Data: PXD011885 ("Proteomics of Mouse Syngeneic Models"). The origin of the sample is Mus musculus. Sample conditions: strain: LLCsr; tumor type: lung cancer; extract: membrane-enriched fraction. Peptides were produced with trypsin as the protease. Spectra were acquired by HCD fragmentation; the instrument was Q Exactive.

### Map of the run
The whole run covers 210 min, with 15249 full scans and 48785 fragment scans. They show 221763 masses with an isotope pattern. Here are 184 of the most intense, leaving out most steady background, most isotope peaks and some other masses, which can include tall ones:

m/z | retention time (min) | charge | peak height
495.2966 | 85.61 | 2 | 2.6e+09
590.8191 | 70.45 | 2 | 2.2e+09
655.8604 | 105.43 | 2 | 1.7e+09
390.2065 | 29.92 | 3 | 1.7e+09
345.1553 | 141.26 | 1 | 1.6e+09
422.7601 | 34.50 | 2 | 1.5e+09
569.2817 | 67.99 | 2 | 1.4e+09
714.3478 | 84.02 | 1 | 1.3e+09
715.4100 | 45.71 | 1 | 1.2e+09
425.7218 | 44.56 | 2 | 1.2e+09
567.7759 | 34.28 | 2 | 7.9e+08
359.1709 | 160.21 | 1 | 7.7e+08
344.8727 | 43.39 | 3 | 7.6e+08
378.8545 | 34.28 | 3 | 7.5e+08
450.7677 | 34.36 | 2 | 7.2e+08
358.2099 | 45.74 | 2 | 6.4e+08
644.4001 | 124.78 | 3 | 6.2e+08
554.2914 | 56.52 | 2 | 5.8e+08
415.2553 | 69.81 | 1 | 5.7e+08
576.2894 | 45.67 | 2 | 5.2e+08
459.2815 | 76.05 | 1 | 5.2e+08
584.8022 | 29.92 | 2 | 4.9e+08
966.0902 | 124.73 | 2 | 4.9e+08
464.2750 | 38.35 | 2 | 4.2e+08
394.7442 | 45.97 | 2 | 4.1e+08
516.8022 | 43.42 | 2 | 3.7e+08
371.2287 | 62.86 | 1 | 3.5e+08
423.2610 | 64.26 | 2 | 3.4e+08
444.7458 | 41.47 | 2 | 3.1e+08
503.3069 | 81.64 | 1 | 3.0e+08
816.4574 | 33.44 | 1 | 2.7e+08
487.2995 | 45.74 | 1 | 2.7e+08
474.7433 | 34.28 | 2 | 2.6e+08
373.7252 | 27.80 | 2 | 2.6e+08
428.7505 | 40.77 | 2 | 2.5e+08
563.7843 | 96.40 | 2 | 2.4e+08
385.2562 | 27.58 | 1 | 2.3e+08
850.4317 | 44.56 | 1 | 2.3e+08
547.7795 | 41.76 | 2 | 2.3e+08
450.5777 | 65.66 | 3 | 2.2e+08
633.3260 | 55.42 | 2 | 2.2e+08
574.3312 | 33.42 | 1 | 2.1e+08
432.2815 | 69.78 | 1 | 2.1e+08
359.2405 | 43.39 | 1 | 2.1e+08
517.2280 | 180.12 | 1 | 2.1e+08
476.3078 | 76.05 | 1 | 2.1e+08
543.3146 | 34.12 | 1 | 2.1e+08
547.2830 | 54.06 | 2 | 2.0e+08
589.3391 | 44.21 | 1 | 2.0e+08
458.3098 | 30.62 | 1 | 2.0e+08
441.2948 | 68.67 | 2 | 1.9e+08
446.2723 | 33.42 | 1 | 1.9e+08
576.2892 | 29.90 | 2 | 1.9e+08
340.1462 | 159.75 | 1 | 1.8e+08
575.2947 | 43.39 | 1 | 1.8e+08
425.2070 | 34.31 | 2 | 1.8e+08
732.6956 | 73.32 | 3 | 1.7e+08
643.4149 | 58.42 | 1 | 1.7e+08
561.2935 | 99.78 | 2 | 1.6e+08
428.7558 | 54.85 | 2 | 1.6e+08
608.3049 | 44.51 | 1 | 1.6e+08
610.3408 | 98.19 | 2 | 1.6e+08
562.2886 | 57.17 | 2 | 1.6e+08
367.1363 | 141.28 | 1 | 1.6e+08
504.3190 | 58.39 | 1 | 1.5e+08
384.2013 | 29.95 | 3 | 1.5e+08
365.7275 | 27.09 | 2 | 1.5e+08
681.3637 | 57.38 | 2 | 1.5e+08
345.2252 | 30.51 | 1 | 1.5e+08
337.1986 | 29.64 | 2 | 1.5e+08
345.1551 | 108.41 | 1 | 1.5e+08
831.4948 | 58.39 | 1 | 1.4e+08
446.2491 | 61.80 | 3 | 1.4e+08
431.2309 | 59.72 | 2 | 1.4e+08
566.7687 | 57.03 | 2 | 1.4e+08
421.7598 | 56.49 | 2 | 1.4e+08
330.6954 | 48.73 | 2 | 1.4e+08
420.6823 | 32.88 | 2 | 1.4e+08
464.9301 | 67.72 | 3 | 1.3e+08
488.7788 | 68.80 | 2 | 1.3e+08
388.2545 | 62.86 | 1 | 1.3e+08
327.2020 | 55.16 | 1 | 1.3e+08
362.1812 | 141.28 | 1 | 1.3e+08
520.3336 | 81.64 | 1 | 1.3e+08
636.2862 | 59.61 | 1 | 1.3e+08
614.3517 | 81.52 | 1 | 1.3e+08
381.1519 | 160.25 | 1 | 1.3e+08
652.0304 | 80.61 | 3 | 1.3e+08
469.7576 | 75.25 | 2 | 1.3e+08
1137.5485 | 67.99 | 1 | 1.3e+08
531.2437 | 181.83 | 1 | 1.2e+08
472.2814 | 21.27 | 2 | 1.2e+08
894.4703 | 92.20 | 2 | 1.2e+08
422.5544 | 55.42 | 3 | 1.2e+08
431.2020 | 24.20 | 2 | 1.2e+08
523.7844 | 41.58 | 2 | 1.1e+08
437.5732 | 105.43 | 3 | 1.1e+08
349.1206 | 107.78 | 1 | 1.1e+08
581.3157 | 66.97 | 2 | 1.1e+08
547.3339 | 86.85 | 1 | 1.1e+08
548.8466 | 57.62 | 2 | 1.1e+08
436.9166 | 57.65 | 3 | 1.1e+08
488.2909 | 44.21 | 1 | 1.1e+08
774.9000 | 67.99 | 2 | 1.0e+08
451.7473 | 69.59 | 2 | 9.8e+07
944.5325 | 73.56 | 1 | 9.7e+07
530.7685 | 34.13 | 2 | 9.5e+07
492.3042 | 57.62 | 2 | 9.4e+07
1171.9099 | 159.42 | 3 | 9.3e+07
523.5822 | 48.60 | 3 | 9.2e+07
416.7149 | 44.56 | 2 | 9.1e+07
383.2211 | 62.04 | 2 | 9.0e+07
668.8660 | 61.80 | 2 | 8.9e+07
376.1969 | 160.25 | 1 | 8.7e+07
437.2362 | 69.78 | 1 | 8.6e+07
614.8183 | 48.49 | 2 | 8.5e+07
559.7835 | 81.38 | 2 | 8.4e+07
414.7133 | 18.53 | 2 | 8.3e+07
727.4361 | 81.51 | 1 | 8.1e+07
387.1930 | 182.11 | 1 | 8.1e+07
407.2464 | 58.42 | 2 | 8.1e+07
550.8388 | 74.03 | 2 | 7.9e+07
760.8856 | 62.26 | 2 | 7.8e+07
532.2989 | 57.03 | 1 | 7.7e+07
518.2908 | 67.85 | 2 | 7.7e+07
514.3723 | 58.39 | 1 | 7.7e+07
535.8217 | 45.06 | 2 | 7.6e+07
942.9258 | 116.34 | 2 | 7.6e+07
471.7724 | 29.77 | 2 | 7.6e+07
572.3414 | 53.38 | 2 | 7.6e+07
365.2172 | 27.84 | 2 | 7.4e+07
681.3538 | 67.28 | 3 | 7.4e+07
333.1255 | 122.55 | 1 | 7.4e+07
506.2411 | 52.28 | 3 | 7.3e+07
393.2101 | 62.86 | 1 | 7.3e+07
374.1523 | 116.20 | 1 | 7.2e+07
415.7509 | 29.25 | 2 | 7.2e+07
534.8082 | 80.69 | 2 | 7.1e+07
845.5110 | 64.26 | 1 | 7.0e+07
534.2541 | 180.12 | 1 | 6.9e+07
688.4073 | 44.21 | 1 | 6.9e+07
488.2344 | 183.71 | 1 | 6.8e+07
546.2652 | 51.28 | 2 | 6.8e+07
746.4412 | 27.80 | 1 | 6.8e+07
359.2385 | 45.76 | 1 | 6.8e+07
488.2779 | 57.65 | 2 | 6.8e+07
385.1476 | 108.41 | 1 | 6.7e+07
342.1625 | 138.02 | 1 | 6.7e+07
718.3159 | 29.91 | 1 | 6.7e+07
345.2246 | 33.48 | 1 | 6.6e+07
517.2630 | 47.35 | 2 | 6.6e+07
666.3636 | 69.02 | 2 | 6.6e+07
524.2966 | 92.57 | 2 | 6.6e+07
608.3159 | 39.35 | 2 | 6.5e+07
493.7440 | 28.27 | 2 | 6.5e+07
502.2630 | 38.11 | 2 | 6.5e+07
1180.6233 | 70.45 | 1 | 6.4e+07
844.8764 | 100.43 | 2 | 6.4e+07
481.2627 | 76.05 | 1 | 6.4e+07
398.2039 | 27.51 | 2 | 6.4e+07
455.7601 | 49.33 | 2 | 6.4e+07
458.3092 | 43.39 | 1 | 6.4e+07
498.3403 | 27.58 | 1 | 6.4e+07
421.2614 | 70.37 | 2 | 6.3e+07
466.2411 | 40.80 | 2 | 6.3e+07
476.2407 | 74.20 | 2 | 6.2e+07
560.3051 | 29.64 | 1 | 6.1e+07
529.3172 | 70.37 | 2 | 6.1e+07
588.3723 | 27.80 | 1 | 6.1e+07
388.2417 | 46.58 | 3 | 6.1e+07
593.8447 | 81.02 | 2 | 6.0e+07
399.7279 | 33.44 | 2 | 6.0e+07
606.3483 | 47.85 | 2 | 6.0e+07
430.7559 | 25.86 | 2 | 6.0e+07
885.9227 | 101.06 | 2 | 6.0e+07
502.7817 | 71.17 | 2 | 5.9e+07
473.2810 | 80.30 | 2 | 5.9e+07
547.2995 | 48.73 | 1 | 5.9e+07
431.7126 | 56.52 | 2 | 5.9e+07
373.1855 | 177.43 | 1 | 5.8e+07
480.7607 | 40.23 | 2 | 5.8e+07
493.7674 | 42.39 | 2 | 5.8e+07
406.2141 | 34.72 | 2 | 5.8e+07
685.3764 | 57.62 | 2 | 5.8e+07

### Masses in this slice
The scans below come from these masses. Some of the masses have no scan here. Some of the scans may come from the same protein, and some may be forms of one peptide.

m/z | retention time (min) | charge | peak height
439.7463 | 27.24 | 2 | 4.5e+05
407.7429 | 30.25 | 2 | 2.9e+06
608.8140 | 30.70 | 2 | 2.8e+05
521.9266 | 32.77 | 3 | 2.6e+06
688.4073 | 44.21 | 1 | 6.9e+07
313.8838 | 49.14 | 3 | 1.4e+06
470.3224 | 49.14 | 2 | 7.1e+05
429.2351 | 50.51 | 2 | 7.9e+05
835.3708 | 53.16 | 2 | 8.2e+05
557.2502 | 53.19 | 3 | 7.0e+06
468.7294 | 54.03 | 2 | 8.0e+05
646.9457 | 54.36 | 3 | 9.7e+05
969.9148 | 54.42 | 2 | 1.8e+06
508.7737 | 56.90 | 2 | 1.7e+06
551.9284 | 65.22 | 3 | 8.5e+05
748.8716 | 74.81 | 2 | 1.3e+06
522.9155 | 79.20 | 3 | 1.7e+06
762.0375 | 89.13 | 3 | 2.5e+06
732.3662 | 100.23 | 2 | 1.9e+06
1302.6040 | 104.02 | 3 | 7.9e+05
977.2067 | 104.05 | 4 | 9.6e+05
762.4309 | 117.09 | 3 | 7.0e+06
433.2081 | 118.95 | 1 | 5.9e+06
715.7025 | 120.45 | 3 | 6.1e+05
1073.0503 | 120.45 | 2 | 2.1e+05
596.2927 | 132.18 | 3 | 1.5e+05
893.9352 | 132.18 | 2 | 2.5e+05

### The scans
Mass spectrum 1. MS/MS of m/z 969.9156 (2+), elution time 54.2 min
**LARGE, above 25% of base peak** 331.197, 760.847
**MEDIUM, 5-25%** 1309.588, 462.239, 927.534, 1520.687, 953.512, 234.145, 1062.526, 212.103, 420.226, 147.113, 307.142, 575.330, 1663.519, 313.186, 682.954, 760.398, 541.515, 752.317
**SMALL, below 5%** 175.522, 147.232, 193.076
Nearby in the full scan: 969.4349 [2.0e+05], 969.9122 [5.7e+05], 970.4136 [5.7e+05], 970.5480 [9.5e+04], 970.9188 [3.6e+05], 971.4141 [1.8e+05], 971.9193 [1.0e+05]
Candidates, best first:
- ESSDPNSC(+57.02)NSTGQLMPSK: almost certain, 99%
Protein: Proteinase-activated receptor 1 (F2r, P30558)
What each peak is: 147.113: y1 | 212.103: PN internal | 234.145: y2 | 313.186: y3-H2O | 331.197: y3 | 462.239: y4 | 575.330: y5 | 760.398: y7 | 760.847: y14++ | 1062.526: y10 | 1309.588: y12 | 1520.687: y14

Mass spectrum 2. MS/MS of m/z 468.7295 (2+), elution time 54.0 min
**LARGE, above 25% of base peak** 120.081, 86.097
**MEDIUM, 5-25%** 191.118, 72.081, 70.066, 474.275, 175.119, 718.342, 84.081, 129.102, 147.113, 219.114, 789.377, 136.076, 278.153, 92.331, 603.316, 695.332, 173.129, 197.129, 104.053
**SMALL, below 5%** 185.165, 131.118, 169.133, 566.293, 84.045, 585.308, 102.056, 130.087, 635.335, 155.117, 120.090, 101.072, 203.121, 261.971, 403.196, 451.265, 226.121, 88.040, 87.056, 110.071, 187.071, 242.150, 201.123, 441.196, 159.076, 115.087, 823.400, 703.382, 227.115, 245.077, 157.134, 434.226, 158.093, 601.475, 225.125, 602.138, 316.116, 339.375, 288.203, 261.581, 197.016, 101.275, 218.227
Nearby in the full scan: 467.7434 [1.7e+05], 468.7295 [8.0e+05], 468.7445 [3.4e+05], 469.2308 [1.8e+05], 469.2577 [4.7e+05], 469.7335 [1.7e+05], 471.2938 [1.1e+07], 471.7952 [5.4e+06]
Candidates, best first:
- FADEPVMK: almost certain, 99%
Protein: Cytochrome P450 20A1 (Cyp20a1, Q8BKE6)
What each peak is: 70.066: immonium P | 72.081: immonium V | 84.045: immonium E-H2O | 84.081: immonium K-NH3 | 88.040: immonium D | 102.056: immonium E | 104.053: immonium M | 120.081: immonium F | 129.102: y1-H2O | 130.087: y1-NH3 | 147.113: y1 | 159.076: AD-CO internal | 169.133: PV-CO internal | 187.071: AD internal | 191.118: a2 | 197.129: PV internal | 219.114: b2 | 245.077: DE internal | 278.153: y2 | 316.116: ADE internal | 441.196: DEPV internal | 474.275: y4 | 585.308: y5-H2O | 603.316: y5 | 718.342: y6 | 789.377: y7

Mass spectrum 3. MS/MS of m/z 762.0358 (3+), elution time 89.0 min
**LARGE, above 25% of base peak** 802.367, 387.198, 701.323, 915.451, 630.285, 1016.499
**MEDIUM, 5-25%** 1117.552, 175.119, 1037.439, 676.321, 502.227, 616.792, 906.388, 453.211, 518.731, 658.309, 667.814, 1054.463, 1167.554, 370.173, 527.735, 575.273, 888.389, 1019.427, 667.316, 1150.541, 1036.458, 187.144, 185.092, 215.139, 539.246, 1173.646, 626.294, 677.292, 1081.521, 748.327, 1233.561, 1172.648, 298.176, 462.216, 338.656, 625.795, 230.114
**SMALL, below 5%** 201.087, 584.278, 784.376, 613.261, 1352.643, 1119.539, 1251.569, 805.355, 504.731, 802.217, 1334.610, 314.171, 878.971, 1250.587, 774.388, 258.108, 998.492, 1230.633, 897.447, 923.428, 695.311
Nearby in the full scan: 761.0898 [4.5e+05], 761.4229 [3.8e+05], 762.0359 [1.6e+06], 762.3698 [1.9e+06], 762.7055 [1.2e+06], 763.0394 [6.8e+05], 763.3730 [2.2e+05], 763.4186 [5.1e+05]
Candidates, best first:
- QEEGLHAGTMLTTLTAQDPDR: almost certain, 99%
Protein: Cadherin-2 (Cdh2, P15116)
What each peak is: 175.119: y1 | 187.144: LT-CO internal | 215.139: LT internal | 230.114: a2 | 258.108: b2 | 338.656: b6-H2O++ | 370.173: y3-NH3 | 387.198: y3 | 453.211: b9-H2O++ | 462.216: b9++ | 502.227: y4 | 518.731: b10-H2O++ | 527.735: b10++ | 539.246: b5-H2O | 575.273: b11-H2O++ | 584.278: b11++ | 613.261: y5-NH3 | 625.795: b12-H2O++ | 626.294: b12-NH3++ | 630.285: y5 | 676.321: b13-H2O++ | 677.292: b6-NH3 | 701.323: y6 | 748.327: b7-NH3 | 802.367: y7 | 805.355: b8-NH3 | 897.447: y8-H2O | 906.388: b9-NH3 | 915.451: y8 | 923.428: b9 | 998.492: y9-H2O | 1016.499: y9 | 1036.458: b10-H2O | 1037.439: b10-NH3 | 1054.463: b10 | 1117.552: y10 | 1167.554: b11 | 1230.633: y11 | 1250.587: b12-H2O | 1251.569: b12-NH3

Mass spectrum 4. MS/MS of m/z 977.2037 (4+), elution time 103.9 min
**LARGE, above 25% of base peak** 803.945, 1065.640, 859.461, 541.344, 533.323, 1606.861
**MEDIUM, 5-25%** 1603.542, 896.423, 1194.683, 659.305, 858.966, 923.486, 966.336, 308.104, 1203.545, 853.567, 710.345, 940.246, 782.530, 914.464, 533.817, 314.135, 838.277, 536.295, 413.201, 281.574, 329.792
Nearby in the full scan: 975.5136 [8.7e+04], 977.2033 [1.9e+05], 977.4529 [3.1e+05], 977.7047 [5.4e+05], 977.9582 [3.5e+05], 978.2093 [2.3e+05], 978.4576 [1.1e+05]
Candidates, best first:
- YDEEGGGEEDQDYDLSQLQQPDTVEPDAIKPVGIR: about even, 60%
- another sequence or form: about even, 40%
Protein: Cadherin-2 (Cdh2, P15116), if the peptide is right
What each peak is: 314.135: PDT internal | 413.201: PDTV internal | 533.323: y10++ | 536.295: y15+++ | 541.344: y5 | 782.530: y7 | 803.945: y15++ | 853.567: y8 | 858.966: y16-H2O++ | 859.461: y16-NH3++ | 923.486: y17-NH3++ | 966.336: b9 | 1065.640: y10 | 1194.683: y11 | 1606.861: y15

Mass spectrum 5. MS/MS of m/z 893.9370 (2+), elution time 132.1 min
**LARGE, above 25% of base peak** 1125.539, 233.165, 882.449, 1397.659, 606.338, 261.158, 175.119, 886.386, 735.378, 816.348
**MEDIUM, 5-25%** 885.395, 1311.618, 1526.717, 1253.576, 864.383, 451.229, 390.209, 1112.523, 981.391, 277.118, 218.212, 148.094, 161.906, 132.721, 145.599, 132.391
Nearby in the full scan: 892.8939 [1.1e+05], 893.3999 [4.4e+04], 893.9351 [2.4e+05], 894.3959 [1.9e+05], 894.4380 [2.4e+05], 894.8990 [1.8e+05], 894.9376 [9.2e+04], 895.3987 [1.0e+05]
Candidates, best first:
- LFESGQGWFEGLFNR: almost certain, 99%
Protein: MLV-related proviral Env polyprotein (P10404) (or a close relative)
What each peak is: 175.119: y1 | 233.165: a2 | 261.158: b2 | 277.118: FE internal | 390.209: b3 | 606.338: y5 | 735.378: y6 | 882.449: y7 | 1125.539: y9 | 1397.659: y12 | 1526.717: y13

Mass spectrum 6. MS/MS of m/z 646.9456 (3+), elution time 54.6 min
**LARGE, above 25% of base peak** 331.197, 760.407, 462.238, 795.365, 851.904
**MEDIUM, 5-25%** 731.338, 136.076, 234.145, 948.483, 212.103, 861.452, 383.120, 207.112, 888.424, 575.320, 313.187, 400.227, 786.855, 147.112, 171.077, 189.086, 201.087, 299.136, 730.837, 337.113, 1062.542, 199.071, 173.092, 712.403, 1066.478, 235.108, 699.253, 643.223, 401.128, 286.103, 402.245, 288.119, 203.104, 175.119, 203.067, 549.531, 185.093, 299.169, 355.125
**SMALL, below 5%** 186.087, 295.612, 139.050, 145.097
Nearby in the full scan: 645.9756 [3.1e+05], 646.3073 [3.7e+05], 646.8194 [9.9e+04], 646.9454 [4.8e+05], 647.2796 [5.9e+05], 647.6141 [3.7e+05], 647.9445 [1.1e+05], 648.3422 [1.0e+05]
Same neutral mass as scan 1, in a different charge state and at about the same time. The peaks in common include scan 1's y1, y2, y3, y4, y5, y7 and y10.
Candidates, best first:
- ESSDPNSC(+57.02)NSTGQLMPSK: almost certain, 99%
Protein: Proteinase-activated receptor 1 (F2r, P30558)
What each peak is: 147.112: y1 | 185.093: PS internal | 186.087: GQ internal | 189.086: a2 | 199.071: b2-H2O | 203.067: SD internal | 212.103: PN internal | 234.145: y2 | 286.103: b3-H2O | 299.136: PNS internal | 299.169: GQL internal | 313.187: y3-H2O | 331.197: y3 | 401.128: b4-H2O | 462.238: y4 | 575.320: y5 | 699.253: b7-H2O | 760.407: y7 | 861.452: y8 | 948.483: y9 | 1062.542: y10

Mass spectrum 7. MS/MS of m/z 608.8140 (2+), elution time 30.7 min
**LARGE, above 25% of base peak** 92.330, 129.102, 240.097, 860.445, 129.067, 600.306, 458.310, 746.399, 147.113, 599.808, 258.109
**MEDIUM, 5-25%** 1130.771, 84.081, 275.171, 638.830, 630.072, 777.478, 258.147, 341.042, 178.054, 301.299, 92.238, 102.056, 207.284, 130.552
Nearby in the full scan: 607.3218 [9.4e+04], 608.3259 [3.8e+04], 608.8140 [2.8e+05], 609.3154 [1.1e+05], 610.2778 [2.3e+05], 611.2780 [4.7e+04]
Candidates, best first:
- EQVNDLDKQK: almost certain, 99%
Protein: Melanoma inhibitory activity protein 2 (Mia2, Q91ZV0)
What each peak is: 84.081: immonium K-NH3 | 102.056: a1 | 129.102: y1-H2O | 147.113: y1 | 240.097: b2-H2O | 258.109: b2 | 258.147: y2-NH3 | 275.171: y2 | 599.808: parent-H2O++ | 600.306: parent-NH3++ | 746.399: y6 | 860.445: y7

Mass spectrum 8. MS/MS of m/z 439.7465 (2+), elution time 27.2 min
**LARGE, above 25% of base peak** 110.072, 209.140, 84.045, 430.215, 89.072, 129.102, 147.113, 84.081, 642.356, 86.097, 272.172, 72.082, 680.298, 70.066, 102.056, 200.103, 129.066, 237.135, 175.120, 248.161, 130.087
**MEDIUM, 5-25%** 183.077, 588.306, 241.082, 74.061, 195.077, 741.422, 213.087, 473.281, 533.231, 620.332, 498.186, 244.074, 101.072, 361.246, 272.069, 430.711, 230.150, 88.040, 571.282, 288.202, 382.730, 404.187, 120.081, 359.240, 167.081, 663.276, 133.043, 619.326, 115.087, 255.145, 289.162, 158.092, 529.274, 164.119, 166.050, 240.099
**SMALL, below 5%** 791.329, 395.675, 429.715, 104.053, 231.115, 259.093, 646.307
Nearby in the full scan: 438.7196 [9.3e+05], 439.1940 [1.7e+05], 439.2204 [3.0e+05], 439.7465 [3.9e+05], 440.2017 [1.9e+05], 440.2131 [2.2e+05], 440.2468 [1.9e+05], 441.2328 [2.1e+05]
Candidates, best first: no reliable match

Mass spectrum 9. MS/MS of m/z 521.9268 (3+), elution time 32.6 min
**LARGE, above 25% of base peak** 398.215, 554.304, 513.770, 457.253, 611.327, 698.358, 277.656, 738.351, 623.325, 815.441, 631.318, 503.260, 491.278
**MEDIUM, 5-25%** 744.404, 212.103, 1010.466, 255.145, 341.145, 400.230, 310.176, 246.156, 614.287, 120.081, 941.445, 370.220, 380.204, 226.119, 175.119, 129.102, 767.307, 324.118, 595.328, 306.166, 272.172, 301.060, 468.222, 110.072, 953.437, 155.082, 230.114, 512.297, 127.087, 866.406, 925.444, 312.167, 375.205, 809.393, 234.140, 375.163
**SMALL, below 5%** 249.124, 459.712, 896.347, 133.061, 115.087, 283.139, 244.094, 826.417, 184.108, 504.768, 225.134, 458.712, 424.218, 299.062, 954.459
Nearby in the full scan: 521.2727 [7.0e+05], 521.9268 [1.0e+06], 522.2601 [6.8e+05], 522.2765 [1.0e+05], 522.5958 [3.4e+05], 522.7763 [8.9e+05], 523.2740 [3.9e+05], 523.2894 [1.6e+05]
Candidates, best first:
- RGPSPQDQSGPGGAPR: almost certain, 99%
Protein: Putative lipid scramblase CLPTM1 (Clptm1, Q8VBZ3)
What each peak is: 127.087: GP-CO internal | 155.082: GP internal | 175.119: y1 | 212.103: GPG internal | 226.119: PQ internal | 244.094: QD internal | 255.145: y2-NH3 | 272.172: y2 | 277.656: y6++ | 283.139: PGGA internal | 306.166: y7++ | 312.167: b6++ | 341.145: PQD internal | 370.220: a4 | 380.204: b4-H2O | 398.215: b4 | 400.230: y4 | 457.253: y5 | 468.222: b9-H2O++ | 554.304: y6 | 595.328: a6 | 611.327: y7 | 623.325: b6 | 698.358: y8 | 738.351: b7 | 809.393: y9-NH3 | 826.417: y9 | 866.406: b8 | 925.444: a9 | 941.445: y10 | 953.437: b9 | 1010.466: b10

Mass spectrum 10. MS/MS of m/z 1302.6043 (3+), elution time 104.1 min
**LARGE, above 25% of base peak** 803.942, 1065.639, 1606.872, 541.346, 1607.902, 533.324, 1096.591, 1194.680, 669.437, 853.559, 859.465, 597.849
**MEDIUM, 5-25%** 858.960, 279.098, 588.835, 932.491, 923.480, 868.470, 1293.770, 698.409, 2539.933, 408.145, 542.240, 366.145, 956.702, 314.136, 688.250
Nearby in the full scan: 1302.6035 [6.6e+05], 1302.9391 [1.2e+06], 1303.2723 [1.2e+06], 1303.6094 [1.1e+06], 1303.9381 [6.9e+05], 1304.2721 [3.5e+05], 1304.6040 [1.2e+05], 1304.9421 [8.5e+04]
Candidates, best first:
- YDEEGGGEEDQDYDLSQLQQPDTVEPDAIKPVGIR: highly likely, 90%
Protein: Cadherin-2 (Cdh2, P15116)
What each peak is: 279.098: b2 | 314.136: PDT internal | 408.145: b3 | 533.324: y10++ | 541.346: y5 | 588.835: y11-H2O++ | 597.849: y11++ | 669.437: y6 | 803.942: y15++ | 853.559: y8 | 858.960: y16-H2O++ | 859.465: y16-NH3++ | 923.480: y17-NH3++ | 1065.639: y10 | 1194.680: y11 | 1293.770: y12 | 1606.872: y15

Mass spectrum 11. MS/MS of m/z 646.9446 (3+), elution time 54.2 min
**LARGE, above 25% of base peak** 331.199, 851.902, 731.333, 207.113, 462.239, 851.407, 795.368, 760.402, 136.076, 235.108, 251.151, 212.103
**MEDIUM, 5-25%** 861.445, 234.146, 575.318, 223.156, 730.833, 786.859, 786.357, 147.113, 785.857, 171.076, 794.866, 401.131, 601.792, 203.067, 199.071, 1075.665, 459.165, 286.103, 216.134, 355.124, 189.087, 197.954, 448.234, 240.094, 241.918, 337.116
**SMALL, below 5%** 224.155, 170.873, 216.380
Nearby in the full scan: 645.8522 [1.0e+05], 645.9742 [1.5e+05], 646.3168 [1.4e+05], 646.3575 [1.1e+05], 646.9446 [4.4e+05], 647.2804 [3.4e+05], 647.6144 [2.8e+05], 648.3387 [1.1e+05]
Same precursor as scan 6 and at about the same time. The peaks in common include that scan's y1, y2, y3, y4, y5, y7 and y8.
Candidates, best first:
- ESSDPNSC(+57.02)NSTGQLMPSK: highly likely, 90%
Protein: Proteinase-activated receptor 1 (F2r, P30558)
What each peak is: 147.113: y1 | 189.087: a2 | 199.071: b2-H2O | 216.134: y2-H2O | 234.146: y2 | 286.103: b3-H2O | 331.199: y3 | 401.131: b4-H2O | 459.165: PNSC(+57.02) internal | 462.239: y4 | 575.318: y5 | 760.402: y7 | 861.445: y8

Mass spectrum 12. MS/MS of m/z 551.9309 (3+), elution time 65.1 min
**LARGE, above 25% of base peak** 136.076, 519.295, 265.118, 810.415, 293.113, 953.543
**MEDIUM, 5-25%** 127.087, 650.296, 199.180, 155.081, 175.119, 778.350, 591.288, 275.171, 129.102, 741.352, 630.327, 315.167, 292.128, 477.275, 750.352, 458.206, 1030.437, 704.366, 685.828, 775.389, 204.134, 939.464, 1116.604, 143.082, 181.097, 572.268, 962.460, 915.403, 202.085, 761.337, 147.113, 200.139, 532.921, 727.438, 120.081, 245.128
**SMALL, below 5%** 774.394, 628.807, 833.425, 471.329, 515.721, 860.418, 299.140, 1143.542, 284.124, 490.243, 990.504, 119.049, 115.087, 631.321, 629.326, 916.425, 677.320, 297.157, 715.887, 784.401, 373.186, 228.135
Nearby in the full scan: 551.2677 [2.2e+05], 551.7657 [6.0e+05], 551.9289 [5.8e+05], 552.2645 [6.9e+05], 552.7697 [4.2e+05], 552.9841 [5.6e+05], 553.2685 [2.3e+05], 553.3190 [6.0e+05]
Candidates, best first:
- GPENLLDHQMNTER: almost certain, 99%
Protein: Melanoma inhibitory activity protein 2 (Mia2, Q91ZV0)
What each peak is: 127.087: a2 | 155.081: b2 | 175.119: y1 | 284.124: b3 | 458.206: y7++ | 515.721: y8++ | 532.921: y13+++ | 572.268: y9++ | 628.807: y10++ | 650.296: y5 | 677.320: y11-NH3++ | 685.828: y11++ | 741.352: y12-H2O++ | 750.352: y12++ | 778.350: y6 | 915.403: y7 | 1030.437: y8

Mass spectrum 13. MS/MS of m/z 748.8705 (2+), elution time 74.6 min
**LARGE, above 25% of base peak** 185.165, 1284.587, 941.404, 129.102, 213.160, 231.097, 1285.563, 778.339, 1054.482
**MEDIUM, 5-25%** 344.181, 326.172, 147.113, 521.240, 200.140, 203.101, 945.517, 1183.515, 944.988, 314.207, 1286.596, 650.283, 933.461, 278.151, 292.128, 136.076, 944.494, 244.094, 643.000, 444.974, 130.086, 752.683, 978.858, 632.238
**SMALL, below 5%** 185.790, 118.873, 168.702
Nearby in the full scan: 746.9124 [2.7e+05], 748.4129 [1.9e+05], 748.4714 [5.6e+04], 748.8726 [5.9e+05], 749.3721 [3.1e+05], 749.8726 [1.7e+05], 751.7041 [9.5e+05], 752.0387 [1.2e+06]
Candidates, best first:
- VITELYQENEMK: almost certain, 99%
Protein: Melanoma inhibitory activity protein 2 (Mia2, Q91ZV0)
What each peak is: 129.102: y1-H2O | 130.086: y1-NH3 | 136.076: immonium Y | 147.113: y1 | 185.165: a2 | 203.101: TE-CO internal | 213.160: b2 | 231.097: TE internal | 244.094: EN internal | 278.151: y2 | 292.128: YQ internal | 314.207: b3 | 326.172: ITE-H2O internal | 344.181: ITE internal | 521.240: y4 | 650.283: y5 | 778.339: y6 | 941.404: y7 | 1054.482: y8 | 1183.515: y9 | 1284.587: y10

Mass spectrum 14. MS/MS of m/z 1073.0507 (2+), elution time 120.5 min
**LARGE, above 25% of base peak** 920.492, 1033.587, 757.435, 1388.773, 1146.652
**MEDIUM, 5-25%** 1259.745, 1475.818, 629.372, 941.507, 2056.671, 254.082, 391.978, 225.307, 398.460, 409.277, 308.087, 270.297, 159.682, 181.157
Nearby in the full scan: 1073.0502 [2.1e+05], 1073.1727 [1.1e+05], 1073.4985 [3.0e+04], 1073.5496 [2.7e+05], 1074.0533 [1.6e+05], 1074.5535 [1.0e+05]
Candidates, best first:
- VDYEYSELLLYQNQVLR: almost certain, 99%
Protein: N-alpha-acetyltransferase 15, NatA auxiliary subunit (Naa15, Q80UM3)
What each peak is: 629.372: y5 | 757.435: y6 | 920.492: y7 | 1033.587: y8 | 1146.652: y9 | 1259.745: y10 | 1388.773: y11 | 1475.818: y12

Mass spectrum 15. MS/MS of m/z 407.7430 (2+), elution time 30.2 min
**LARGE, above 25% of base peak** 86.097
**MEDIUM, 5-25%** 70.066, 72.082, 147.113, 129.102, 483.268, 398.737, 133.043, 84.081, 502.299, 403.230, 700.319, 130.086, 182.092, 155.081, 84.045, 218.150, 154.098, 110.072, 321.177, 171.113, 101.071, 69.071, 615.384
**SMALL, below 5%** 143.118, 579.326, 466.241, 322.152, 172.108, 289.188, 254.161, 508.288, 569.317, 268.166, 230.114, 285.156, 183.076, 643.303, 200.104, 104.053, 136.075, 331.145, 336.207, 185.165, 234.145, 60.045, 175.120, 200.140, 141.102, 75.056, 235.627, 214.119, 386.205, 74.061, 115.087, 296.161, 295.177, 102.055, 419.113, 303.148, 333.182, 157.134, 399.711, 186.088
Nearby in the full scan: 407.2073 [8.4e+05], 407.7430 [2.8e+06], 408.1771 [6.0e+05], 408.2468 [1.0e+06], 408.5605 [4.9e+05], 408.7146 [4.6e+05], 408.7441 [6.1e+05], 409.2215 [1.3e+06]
Candidates, best first:
- QAIVNAAK: almost certain, 99%
Protein: Copine-3 (Cpne3, Q8BT60)
What each peak is: 72.082: immonium V | 84.045: immonium Q-NH3 | 84.081: immonium K-NH3 | 86.097: immonium L/I | 101.071: a1 | 129.102: y1-H2O | 130.086: y1-NH3 | 147.113: y1 | 172.108: a2 | 182.092: b2-H2O | 183.076: b2-NH3 | 186.088: NA internal | 200.104: b2 | 200.140: y2-H2O | 214.119: VN internal | 218.150: y2 | 285.156: VNA internal | 289.188: y3 | 295.177: b3-H2O | 296.161: b3-NH3 | 386.205: y4-NH3 | 398.737: parent-H2O++ | 403.230: y4 | 502.299: y5 | 508.288: b5-H2O | 579.326: b6-H2O | 615.384: y6

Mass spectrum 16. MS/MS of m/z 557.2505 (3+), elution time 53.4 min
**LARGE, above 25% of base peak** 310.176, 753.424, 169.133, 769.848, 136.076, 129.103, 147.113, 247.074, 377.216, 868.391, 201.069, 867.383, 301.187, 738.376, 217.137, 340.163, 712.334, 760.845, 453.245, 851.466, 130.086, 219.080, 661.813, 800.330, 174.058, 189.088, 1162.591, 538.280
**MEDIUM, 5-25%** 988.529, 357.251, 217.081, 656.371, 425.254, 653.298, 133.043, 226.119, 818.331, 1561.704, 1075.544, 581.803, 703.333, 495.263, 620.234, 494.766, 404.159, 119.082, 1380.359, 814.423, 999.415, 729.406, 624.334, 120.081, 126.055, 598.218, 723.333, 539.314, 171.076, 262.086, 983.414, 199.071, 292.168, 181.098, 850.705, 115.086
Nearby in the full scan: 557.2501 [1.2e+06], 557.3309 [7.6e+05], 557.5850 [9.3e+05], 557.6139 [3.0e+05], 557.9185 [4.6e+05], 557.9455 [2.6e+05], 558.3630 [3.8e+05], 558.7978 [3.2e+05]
Candidates, best first:
- MDTC(+57.02)SSHLNNSIYK: almost certain, 99%
Protein: Proteinase-activated receptor 1 (F2r, P30558)
What each peak is: 129.103: y1-H2O | 130.086: y1-NH3 | 133.043: immonium C(cam) | 136.076: immonium Y | 147.113: y1 | 189.088: DT-CO internal | 199.071: DT-H2O internal | 217.081: DT internal | 219.080: a2 | 247.074: b2 | 262.086: TC(+57.02) internal | 292.168: y2-H2O | 310.176: y2 | 494.766: y8++ | 495.263: y8++ isotope | 538.280: y9++ | 581.803: y10++ | 624.334: y5 | 653.298: y11-NH3++ | 661.813: y11++ | 703.333: y12-H2O++ | 712.334: y12++ | 738.376: y6 | 760.845: y13-H2O++ | 769.848: y13++ | 851.466: y7 | 988.529: y8 | 1075.544: y9 | 1162.591: y10

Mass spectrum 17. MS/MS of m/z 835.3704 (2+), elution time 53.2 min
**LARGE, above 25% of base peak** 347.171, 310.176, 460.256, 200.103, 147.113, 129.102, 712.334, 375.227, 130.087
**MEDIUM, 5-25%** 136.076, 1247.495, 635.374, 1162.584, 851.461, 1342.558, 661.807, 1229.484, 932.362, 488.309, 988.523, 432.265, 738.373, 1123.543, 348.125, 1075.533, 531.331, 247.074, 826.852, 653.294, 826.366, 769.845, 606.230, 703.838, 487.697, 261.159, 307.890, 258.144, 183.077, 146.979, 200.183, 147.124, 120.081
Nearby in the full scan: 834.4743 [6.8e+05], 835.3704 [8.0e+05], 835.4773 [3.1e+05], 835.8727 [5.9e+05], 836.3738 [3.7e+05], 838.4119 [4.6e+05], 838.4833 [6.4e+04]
Same neutral mass as scan 16, at another charge and at about the same time. Shared peaks include scan 16's y6, y7, y8, y9, y10, y11++, y12++ and y13++.
Candidates, best first:
- MDTC(+57.02)SSHLNNSIYK: almost certain, 99%
Protein: Proteinase-activated receptor 1 (F2r, P30558)
What each peak is: 129.102: y1-H2O | 130.087: y1-NH3 | 136.076: immonium Y | 147.113: y1 | 247.074: b2 | 310.176: y2 | 348.125: b3 | 653.294: y11-NH3++ | 661.807: y11++ | 712.334: y12++ | 738.373: y6 | 769.845: y13++ | 826.366: parent-H2O++ | 826.852: parent-NH3++ | 851.461: y7 | 932.362: b8 | 988.523: y8 | 1075.533: y9 | 1162.584: y10 | 1229.484: b11-H2O | 1247.495: b11 | 1342.558: b12-H2O

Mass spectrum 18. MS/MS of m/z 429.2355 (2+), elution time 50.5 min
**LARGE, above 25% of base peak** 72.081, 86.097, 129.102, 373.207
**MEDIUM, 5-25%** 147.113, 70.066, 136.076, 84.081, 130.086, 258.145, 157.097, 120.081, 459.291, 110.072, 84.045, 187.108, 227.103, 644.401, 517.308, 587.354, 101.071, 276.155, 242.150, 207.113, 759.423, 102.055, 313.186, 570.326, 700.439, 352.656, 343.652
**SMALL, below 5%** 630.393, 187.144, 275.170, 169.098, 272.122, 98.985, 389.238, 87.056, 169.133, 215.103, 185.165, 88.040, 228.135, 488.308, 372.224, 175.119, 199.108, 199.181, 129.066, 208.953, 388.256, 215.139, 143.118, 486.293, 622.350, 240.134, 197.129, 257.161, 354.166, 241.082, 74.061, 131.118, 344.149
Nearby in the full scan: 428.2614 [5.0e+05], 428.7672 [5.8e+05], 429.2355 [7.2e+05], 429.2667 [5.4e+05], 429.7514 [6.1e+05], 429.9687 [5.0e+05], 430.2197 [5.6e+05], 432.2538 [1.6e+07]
Candidates, best first:
- EELIPEK: more likely than not, 75%
- another sequence or form: less likely, 25%
Protein: N-alpha-acetyltransferase 15, NatA auxiliary subunit (Naa15, Q80UM3) (or a close relative), if the peptide is right
What each peak is: 70.066: immonium P | 84.045: immonium E-H2O | 84.081: immonium K-NH3 | 86.097: immonium L/I | 102.055: a1 | 129.102: y1-H2O | 130.086: y1-NH3 | 147.113: y1 | 241.082: b2-H2O | 258.145: y2-H2O | 276.155: y2 | 354.166: b3-H2O | 373.207: y3 | 486.293: y4
Apparently also in the isolation window: VDGVVLEK (2+, m/z 429.75): 215.103: b2 | 272.122: b3 | 389.238: y3 | 488.308: y4 | 644.401: y6 | 759.423: y7

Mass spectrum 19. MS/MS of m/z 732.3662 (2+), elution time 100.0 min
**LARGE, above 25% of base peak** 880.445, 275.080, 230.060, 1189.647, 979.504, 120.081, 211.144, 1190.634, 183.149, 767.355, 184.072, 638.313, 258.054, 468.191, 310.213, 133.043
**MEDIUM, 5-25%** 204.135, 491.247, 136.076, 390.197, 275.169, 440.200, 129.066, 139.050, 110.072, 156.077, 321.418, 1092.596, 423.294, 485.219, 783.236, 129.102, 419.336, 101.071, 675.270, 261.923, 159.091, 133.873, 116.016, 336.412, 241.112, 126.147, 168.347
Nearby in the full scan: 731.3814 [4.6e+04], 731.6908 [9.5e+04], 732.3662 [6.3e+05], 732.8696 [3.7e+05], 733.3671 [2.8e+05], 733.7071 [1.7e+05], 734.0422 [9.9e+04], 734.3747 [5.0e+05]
Candidates, best first:
- C(+57.02)NPLVLEFTDAGK: almost certain, 99%
Protein: MLV-related proviral Env polyprotein (P10404)
What each peak is: 101.071: AG-CO internal | 120.081: immonium F | 129.066: AG internal | 129.102: y1-H2O | 133.043: a1 | 183.149: PL-CO internal | 204.135: y2 | 211.144: PL internal | 258.054: b2-NH3 | 275.080: b2 | 275.169: y3 | 310.213: PLV internal | 390.197: y4 | 423.294: PLVL internal | 468.191: b4-NH3 | 485.219: b4 | 491.247: y5 | 638.313: y6 | 767.355: y7 | 880.445: y8 | 979.504: y9 | 1092.596: y10 | 1189.647: y11

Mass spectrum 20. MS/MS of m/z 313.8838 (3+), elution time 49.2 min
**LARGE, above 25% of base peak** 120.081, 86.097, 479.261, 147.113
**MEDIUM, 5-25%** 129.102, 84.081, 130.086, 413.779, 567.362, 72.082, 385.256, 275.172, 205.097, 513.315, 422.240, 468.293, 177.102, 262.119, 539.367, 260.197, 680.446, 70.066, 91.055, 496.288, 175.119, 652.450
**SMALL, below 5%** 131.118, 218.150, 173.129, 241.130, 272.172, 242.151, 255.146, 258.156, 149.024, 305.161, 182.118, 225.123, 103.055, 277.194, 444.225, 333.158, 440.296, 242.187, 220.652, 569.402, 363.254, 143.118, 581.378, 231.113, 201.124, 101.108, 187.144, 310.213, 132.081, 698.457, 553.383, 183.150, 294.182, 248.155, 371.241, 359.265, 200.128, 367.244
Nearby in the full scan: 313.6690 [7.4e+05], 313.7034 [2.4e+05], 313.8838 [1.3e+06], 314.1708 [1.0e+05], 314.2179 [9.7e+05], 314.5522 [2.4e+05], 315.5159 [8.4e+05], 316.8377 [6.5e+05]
Candidates, best first:
- LTRPLVLK: almost certain, 99%
Protein: Copine-3 (Cpne3, Q8BT60)
What each peak is: 70.066: immonium P | 72.082: immonium V | 84.081: immonium K-NH3 | 86.097: immonium L/I | 101.108: immonium K | 129.102: y1-H2O | 130.086: y1-NH3 | 147.113: y1 | 187.144: a2 | 242.187: y2-H2O | 260.197: y2 | 310.213: PLV internal | 359.265: y3 | 363.254: y6++ | 367.244: RPL internal | 371.241: b3 | 413.779: y7++ | 440.296: a4 | 468.293: b4 | 553.383: a5 | 569.402: y5 | 581.378: b5 | 652.450: a6 | 680.446: b6

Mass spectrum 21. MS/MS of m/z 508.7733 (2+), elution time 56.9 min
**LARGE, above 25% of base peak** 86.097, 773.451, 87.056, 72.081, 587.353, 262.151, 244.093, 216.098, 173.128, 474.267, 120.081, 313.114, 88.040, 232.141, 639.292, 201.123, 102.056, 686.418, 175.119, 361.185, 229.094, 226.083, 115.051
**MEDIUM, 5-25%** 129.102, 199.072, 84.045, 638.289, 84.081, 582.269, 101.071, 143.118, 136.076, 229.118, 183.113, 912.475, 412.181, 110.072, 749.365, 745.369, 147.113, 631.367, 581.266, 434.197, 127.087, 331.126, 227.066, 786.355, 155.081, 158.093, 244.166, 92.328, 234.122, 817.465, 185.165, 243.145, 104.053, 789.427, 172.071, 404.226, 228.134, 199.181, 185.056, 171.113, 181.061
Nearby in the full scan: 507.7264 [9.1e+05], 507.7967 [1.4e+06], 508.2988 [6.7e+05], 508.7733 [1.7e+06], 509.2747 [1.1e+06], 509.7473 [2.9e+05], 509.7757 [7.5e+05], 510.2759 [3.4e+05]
Candidates, best first:
- NESVLLEGR: almost certain, 99%
Protein: Proteinase-activated receptor 1 (F2r, P30558)
What each peak is: 72.081: immonium V | 84.045: immonium E-H2O | 86.097: immonium L/I | 87.056: a1 | 102.056: immonium E | 158.093: y1-NH3 | 175.119: y1 | 216.098: a2 | 226.083: b2-H2O | 227.066: b2-NH3 | 232.141: y2 | 244.093: b2 | 313.114: b3-H2O | 331.126: b3 | 361.185: y3 | 412.181: b4-H2O | 474.267: y4 | 587.353: y5 | 686.418: y6 | 773.451: y7
Apparently also in the isolation window: GGNFGFGDSR (2+, m/z 507.23): 115.051: b2 | 229.094: b3 | 262.151: y2 | 434.197: y4 | 581.266: y5 | 638.289: y6

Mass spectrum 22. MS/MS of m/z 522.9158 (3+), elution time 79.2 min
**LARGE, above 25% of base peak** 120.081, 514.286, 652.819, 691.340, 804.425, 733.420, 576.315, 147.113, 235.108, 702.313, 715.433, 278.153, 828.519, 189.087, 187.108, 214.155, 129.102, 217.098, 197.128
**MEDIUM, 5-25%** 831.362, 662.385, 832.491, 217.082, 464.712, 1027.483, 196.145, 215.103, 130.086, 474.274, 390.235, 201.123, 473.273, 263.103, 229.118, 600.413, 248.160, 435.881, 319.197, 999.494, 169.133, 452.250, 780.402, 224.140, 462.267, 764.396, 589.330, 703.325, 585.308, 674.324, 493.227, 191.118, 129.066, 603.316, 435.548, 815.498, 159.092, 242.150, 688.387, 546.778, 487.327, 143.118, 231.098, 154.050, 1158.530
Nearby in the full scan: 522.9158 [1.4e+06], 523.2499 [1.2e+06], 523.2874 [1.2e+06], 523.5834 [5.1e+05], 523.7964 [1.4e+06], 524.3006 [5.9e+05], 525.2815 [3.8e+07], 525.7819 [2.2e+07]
Compared with scan 2, this peptide measures about 630.28 Da heavier. Shared peaks include scan 2's y1, y2, y4 and y5.
Candidates, best first:
- FDPDRFADEPVMK: almost certain, 99%
Protein: Cytochrome P450 20A1 (Cyp20a1, Q8BKE6)
What each peak is: 120.081: immonium F | 129.102: y1-H2O | 130.086: y1-NH3 | 147.113: y1 | 235.108: a2 | 263.103: b2 | 278.153: y2 | 435.548: y11+++ | 435.881: y11+++ isotope | 474.274: y4 | 546.778: y9++ | 585.308: y5-H2O | 603.316: y5 | 652.819: y11++

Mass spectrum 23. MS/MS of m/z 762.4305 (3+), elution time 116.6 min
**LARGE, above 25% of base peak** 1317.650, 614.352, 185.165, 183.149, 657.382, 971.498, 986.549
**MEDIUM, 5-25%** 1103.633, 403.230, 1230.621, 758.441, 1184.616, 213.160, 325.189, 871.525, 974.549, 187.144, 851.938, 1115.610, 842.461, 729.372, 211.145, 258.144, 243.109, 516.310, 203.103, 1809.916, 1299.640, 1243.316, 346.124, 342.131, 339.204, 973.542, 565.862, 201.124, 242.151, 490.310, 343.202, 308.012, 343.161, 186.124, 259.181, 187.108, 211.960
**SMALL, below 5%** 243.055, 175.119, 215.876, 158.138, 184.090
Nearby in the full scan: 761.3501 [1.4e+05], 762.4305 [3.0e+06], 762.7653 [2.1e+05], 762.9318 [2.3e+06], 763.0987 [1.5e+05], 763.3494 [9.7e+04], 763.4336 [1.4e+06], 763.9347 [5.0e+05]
Candidates, best first: unassigned

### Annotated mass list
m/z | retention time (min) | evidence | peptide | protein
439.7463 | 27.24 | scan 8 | unassigned | -
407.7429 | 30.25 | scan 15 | QAIVNAAK | Cpne3
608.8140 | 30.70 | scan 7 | EQVNDLDKQK | Mia2
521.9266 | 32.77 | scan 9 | RGPSPQDQSGPGGAPR | Clptm1
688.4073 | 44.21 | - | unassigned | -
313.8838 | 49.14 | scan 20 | LTRPLVLK | Cpne3
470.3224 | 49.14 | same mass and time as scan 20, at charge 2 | LTRPLVLK | Cpne3
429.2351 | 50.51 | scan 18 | EELIPEK (uncertain) | Naa15 (or a close relative), if the peptide is right
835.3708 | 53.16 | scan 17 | MDTC(+57.02)SSHLNNSIYK | F2r
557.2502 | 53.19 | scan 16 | MDTC(+57.02)SSHLNNSIYK | F2r
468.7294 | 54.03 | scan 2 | FADEPVMK | Cyp20a1
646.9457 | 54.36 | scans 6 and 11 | ESSDPNSC(+57.02)NSTGQLMPSK | F2r
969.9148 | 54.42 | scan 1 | ESSDPNSC(+57.02)NSTGQLMPSK | F2r
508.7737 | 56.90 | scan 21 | NESVLLEGR | F2r
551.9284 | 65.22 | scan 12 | GPENLLDHQMNTER | Mia2
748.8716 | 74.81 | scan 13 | VITELYQENEMK | Mia2
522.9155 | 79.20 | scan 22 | FDPDRFADEPVMK | Cyp20a1
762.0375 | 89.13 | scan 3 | QEEGLHAGTMLTTLTAQDPDR | Cdh2
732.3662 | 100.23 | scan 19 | C(+57.02)NPLVLEFTDAGK | MLV-related proviral Env polyprotein (P10404)
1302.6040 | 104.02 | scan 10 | YDEEGGGEEDQDYDLSQLQQPDTVEPDAIKPVGIR | Cdh2
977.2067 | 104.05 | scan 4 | YDEEGGGEEDQDYDLSQLQQPDTVEPDAIKPVGIR (uncertain) | Cdh2, if the peptide is right
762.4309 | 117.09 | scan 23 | unassigned | -
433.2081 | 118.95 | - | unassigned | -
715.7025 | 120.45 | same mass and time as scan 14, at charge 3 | VDYEYSELLLYQNQVLR | Naa15
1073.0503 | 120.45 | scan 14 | VDYEYSELLLYQNQVLR | Naa15
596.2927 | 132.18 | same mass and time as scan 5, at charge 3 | LFESGQGWFEGLFNR | MLV-related proviral Env polyprotein (P10404) (or a close relative)
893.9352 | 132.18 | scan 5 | LFESGQGWFEGLFNR | MLV-related proviral Env polyprotein (P10404) (or a close relative)

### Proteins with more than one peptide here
- Scans 1, 6, 11, 16, 17 and 21: 3 peptides of Proteinase-activated receptor 1 (F2r, P30558). These scans cover residues 67-75 and 395-426 of its 430 residues.
- Scans 2 and 22: 2 peptides of Cytochrome P450 20A1 (Cyp20a1, Q8BKE6). These scans cover residues 384-396 of its 462 residues.
- Scans 3 and 10: 2 peptides of Cadherin-2 (Cdh2, P15116). These scans cover residues 506-526 and 773-807 of its 906 residues. Scan 4 may belong here too.
- Scans 5 and 19: 2 peptides of MLV-related proviral Env polyprotein (P10404). These scans cover residues 181-193 and 560-574 of its 641 residues. 1 of the peptides could also come from a close relative.
- Scans 7, 12 and 13: 3 peptides of Melanoma inhibitory activity protein 2 (Mia2, Q91ZV0). These scans cover residues 831-840, 979-990 and 1156-1169 of its 1396 residues.
- Scans 15 and 20: 2 peptides of Copine-3 (Cpne3, Q8BT60). These scans cover residues 111-118 and 439-446 of its 533 residues.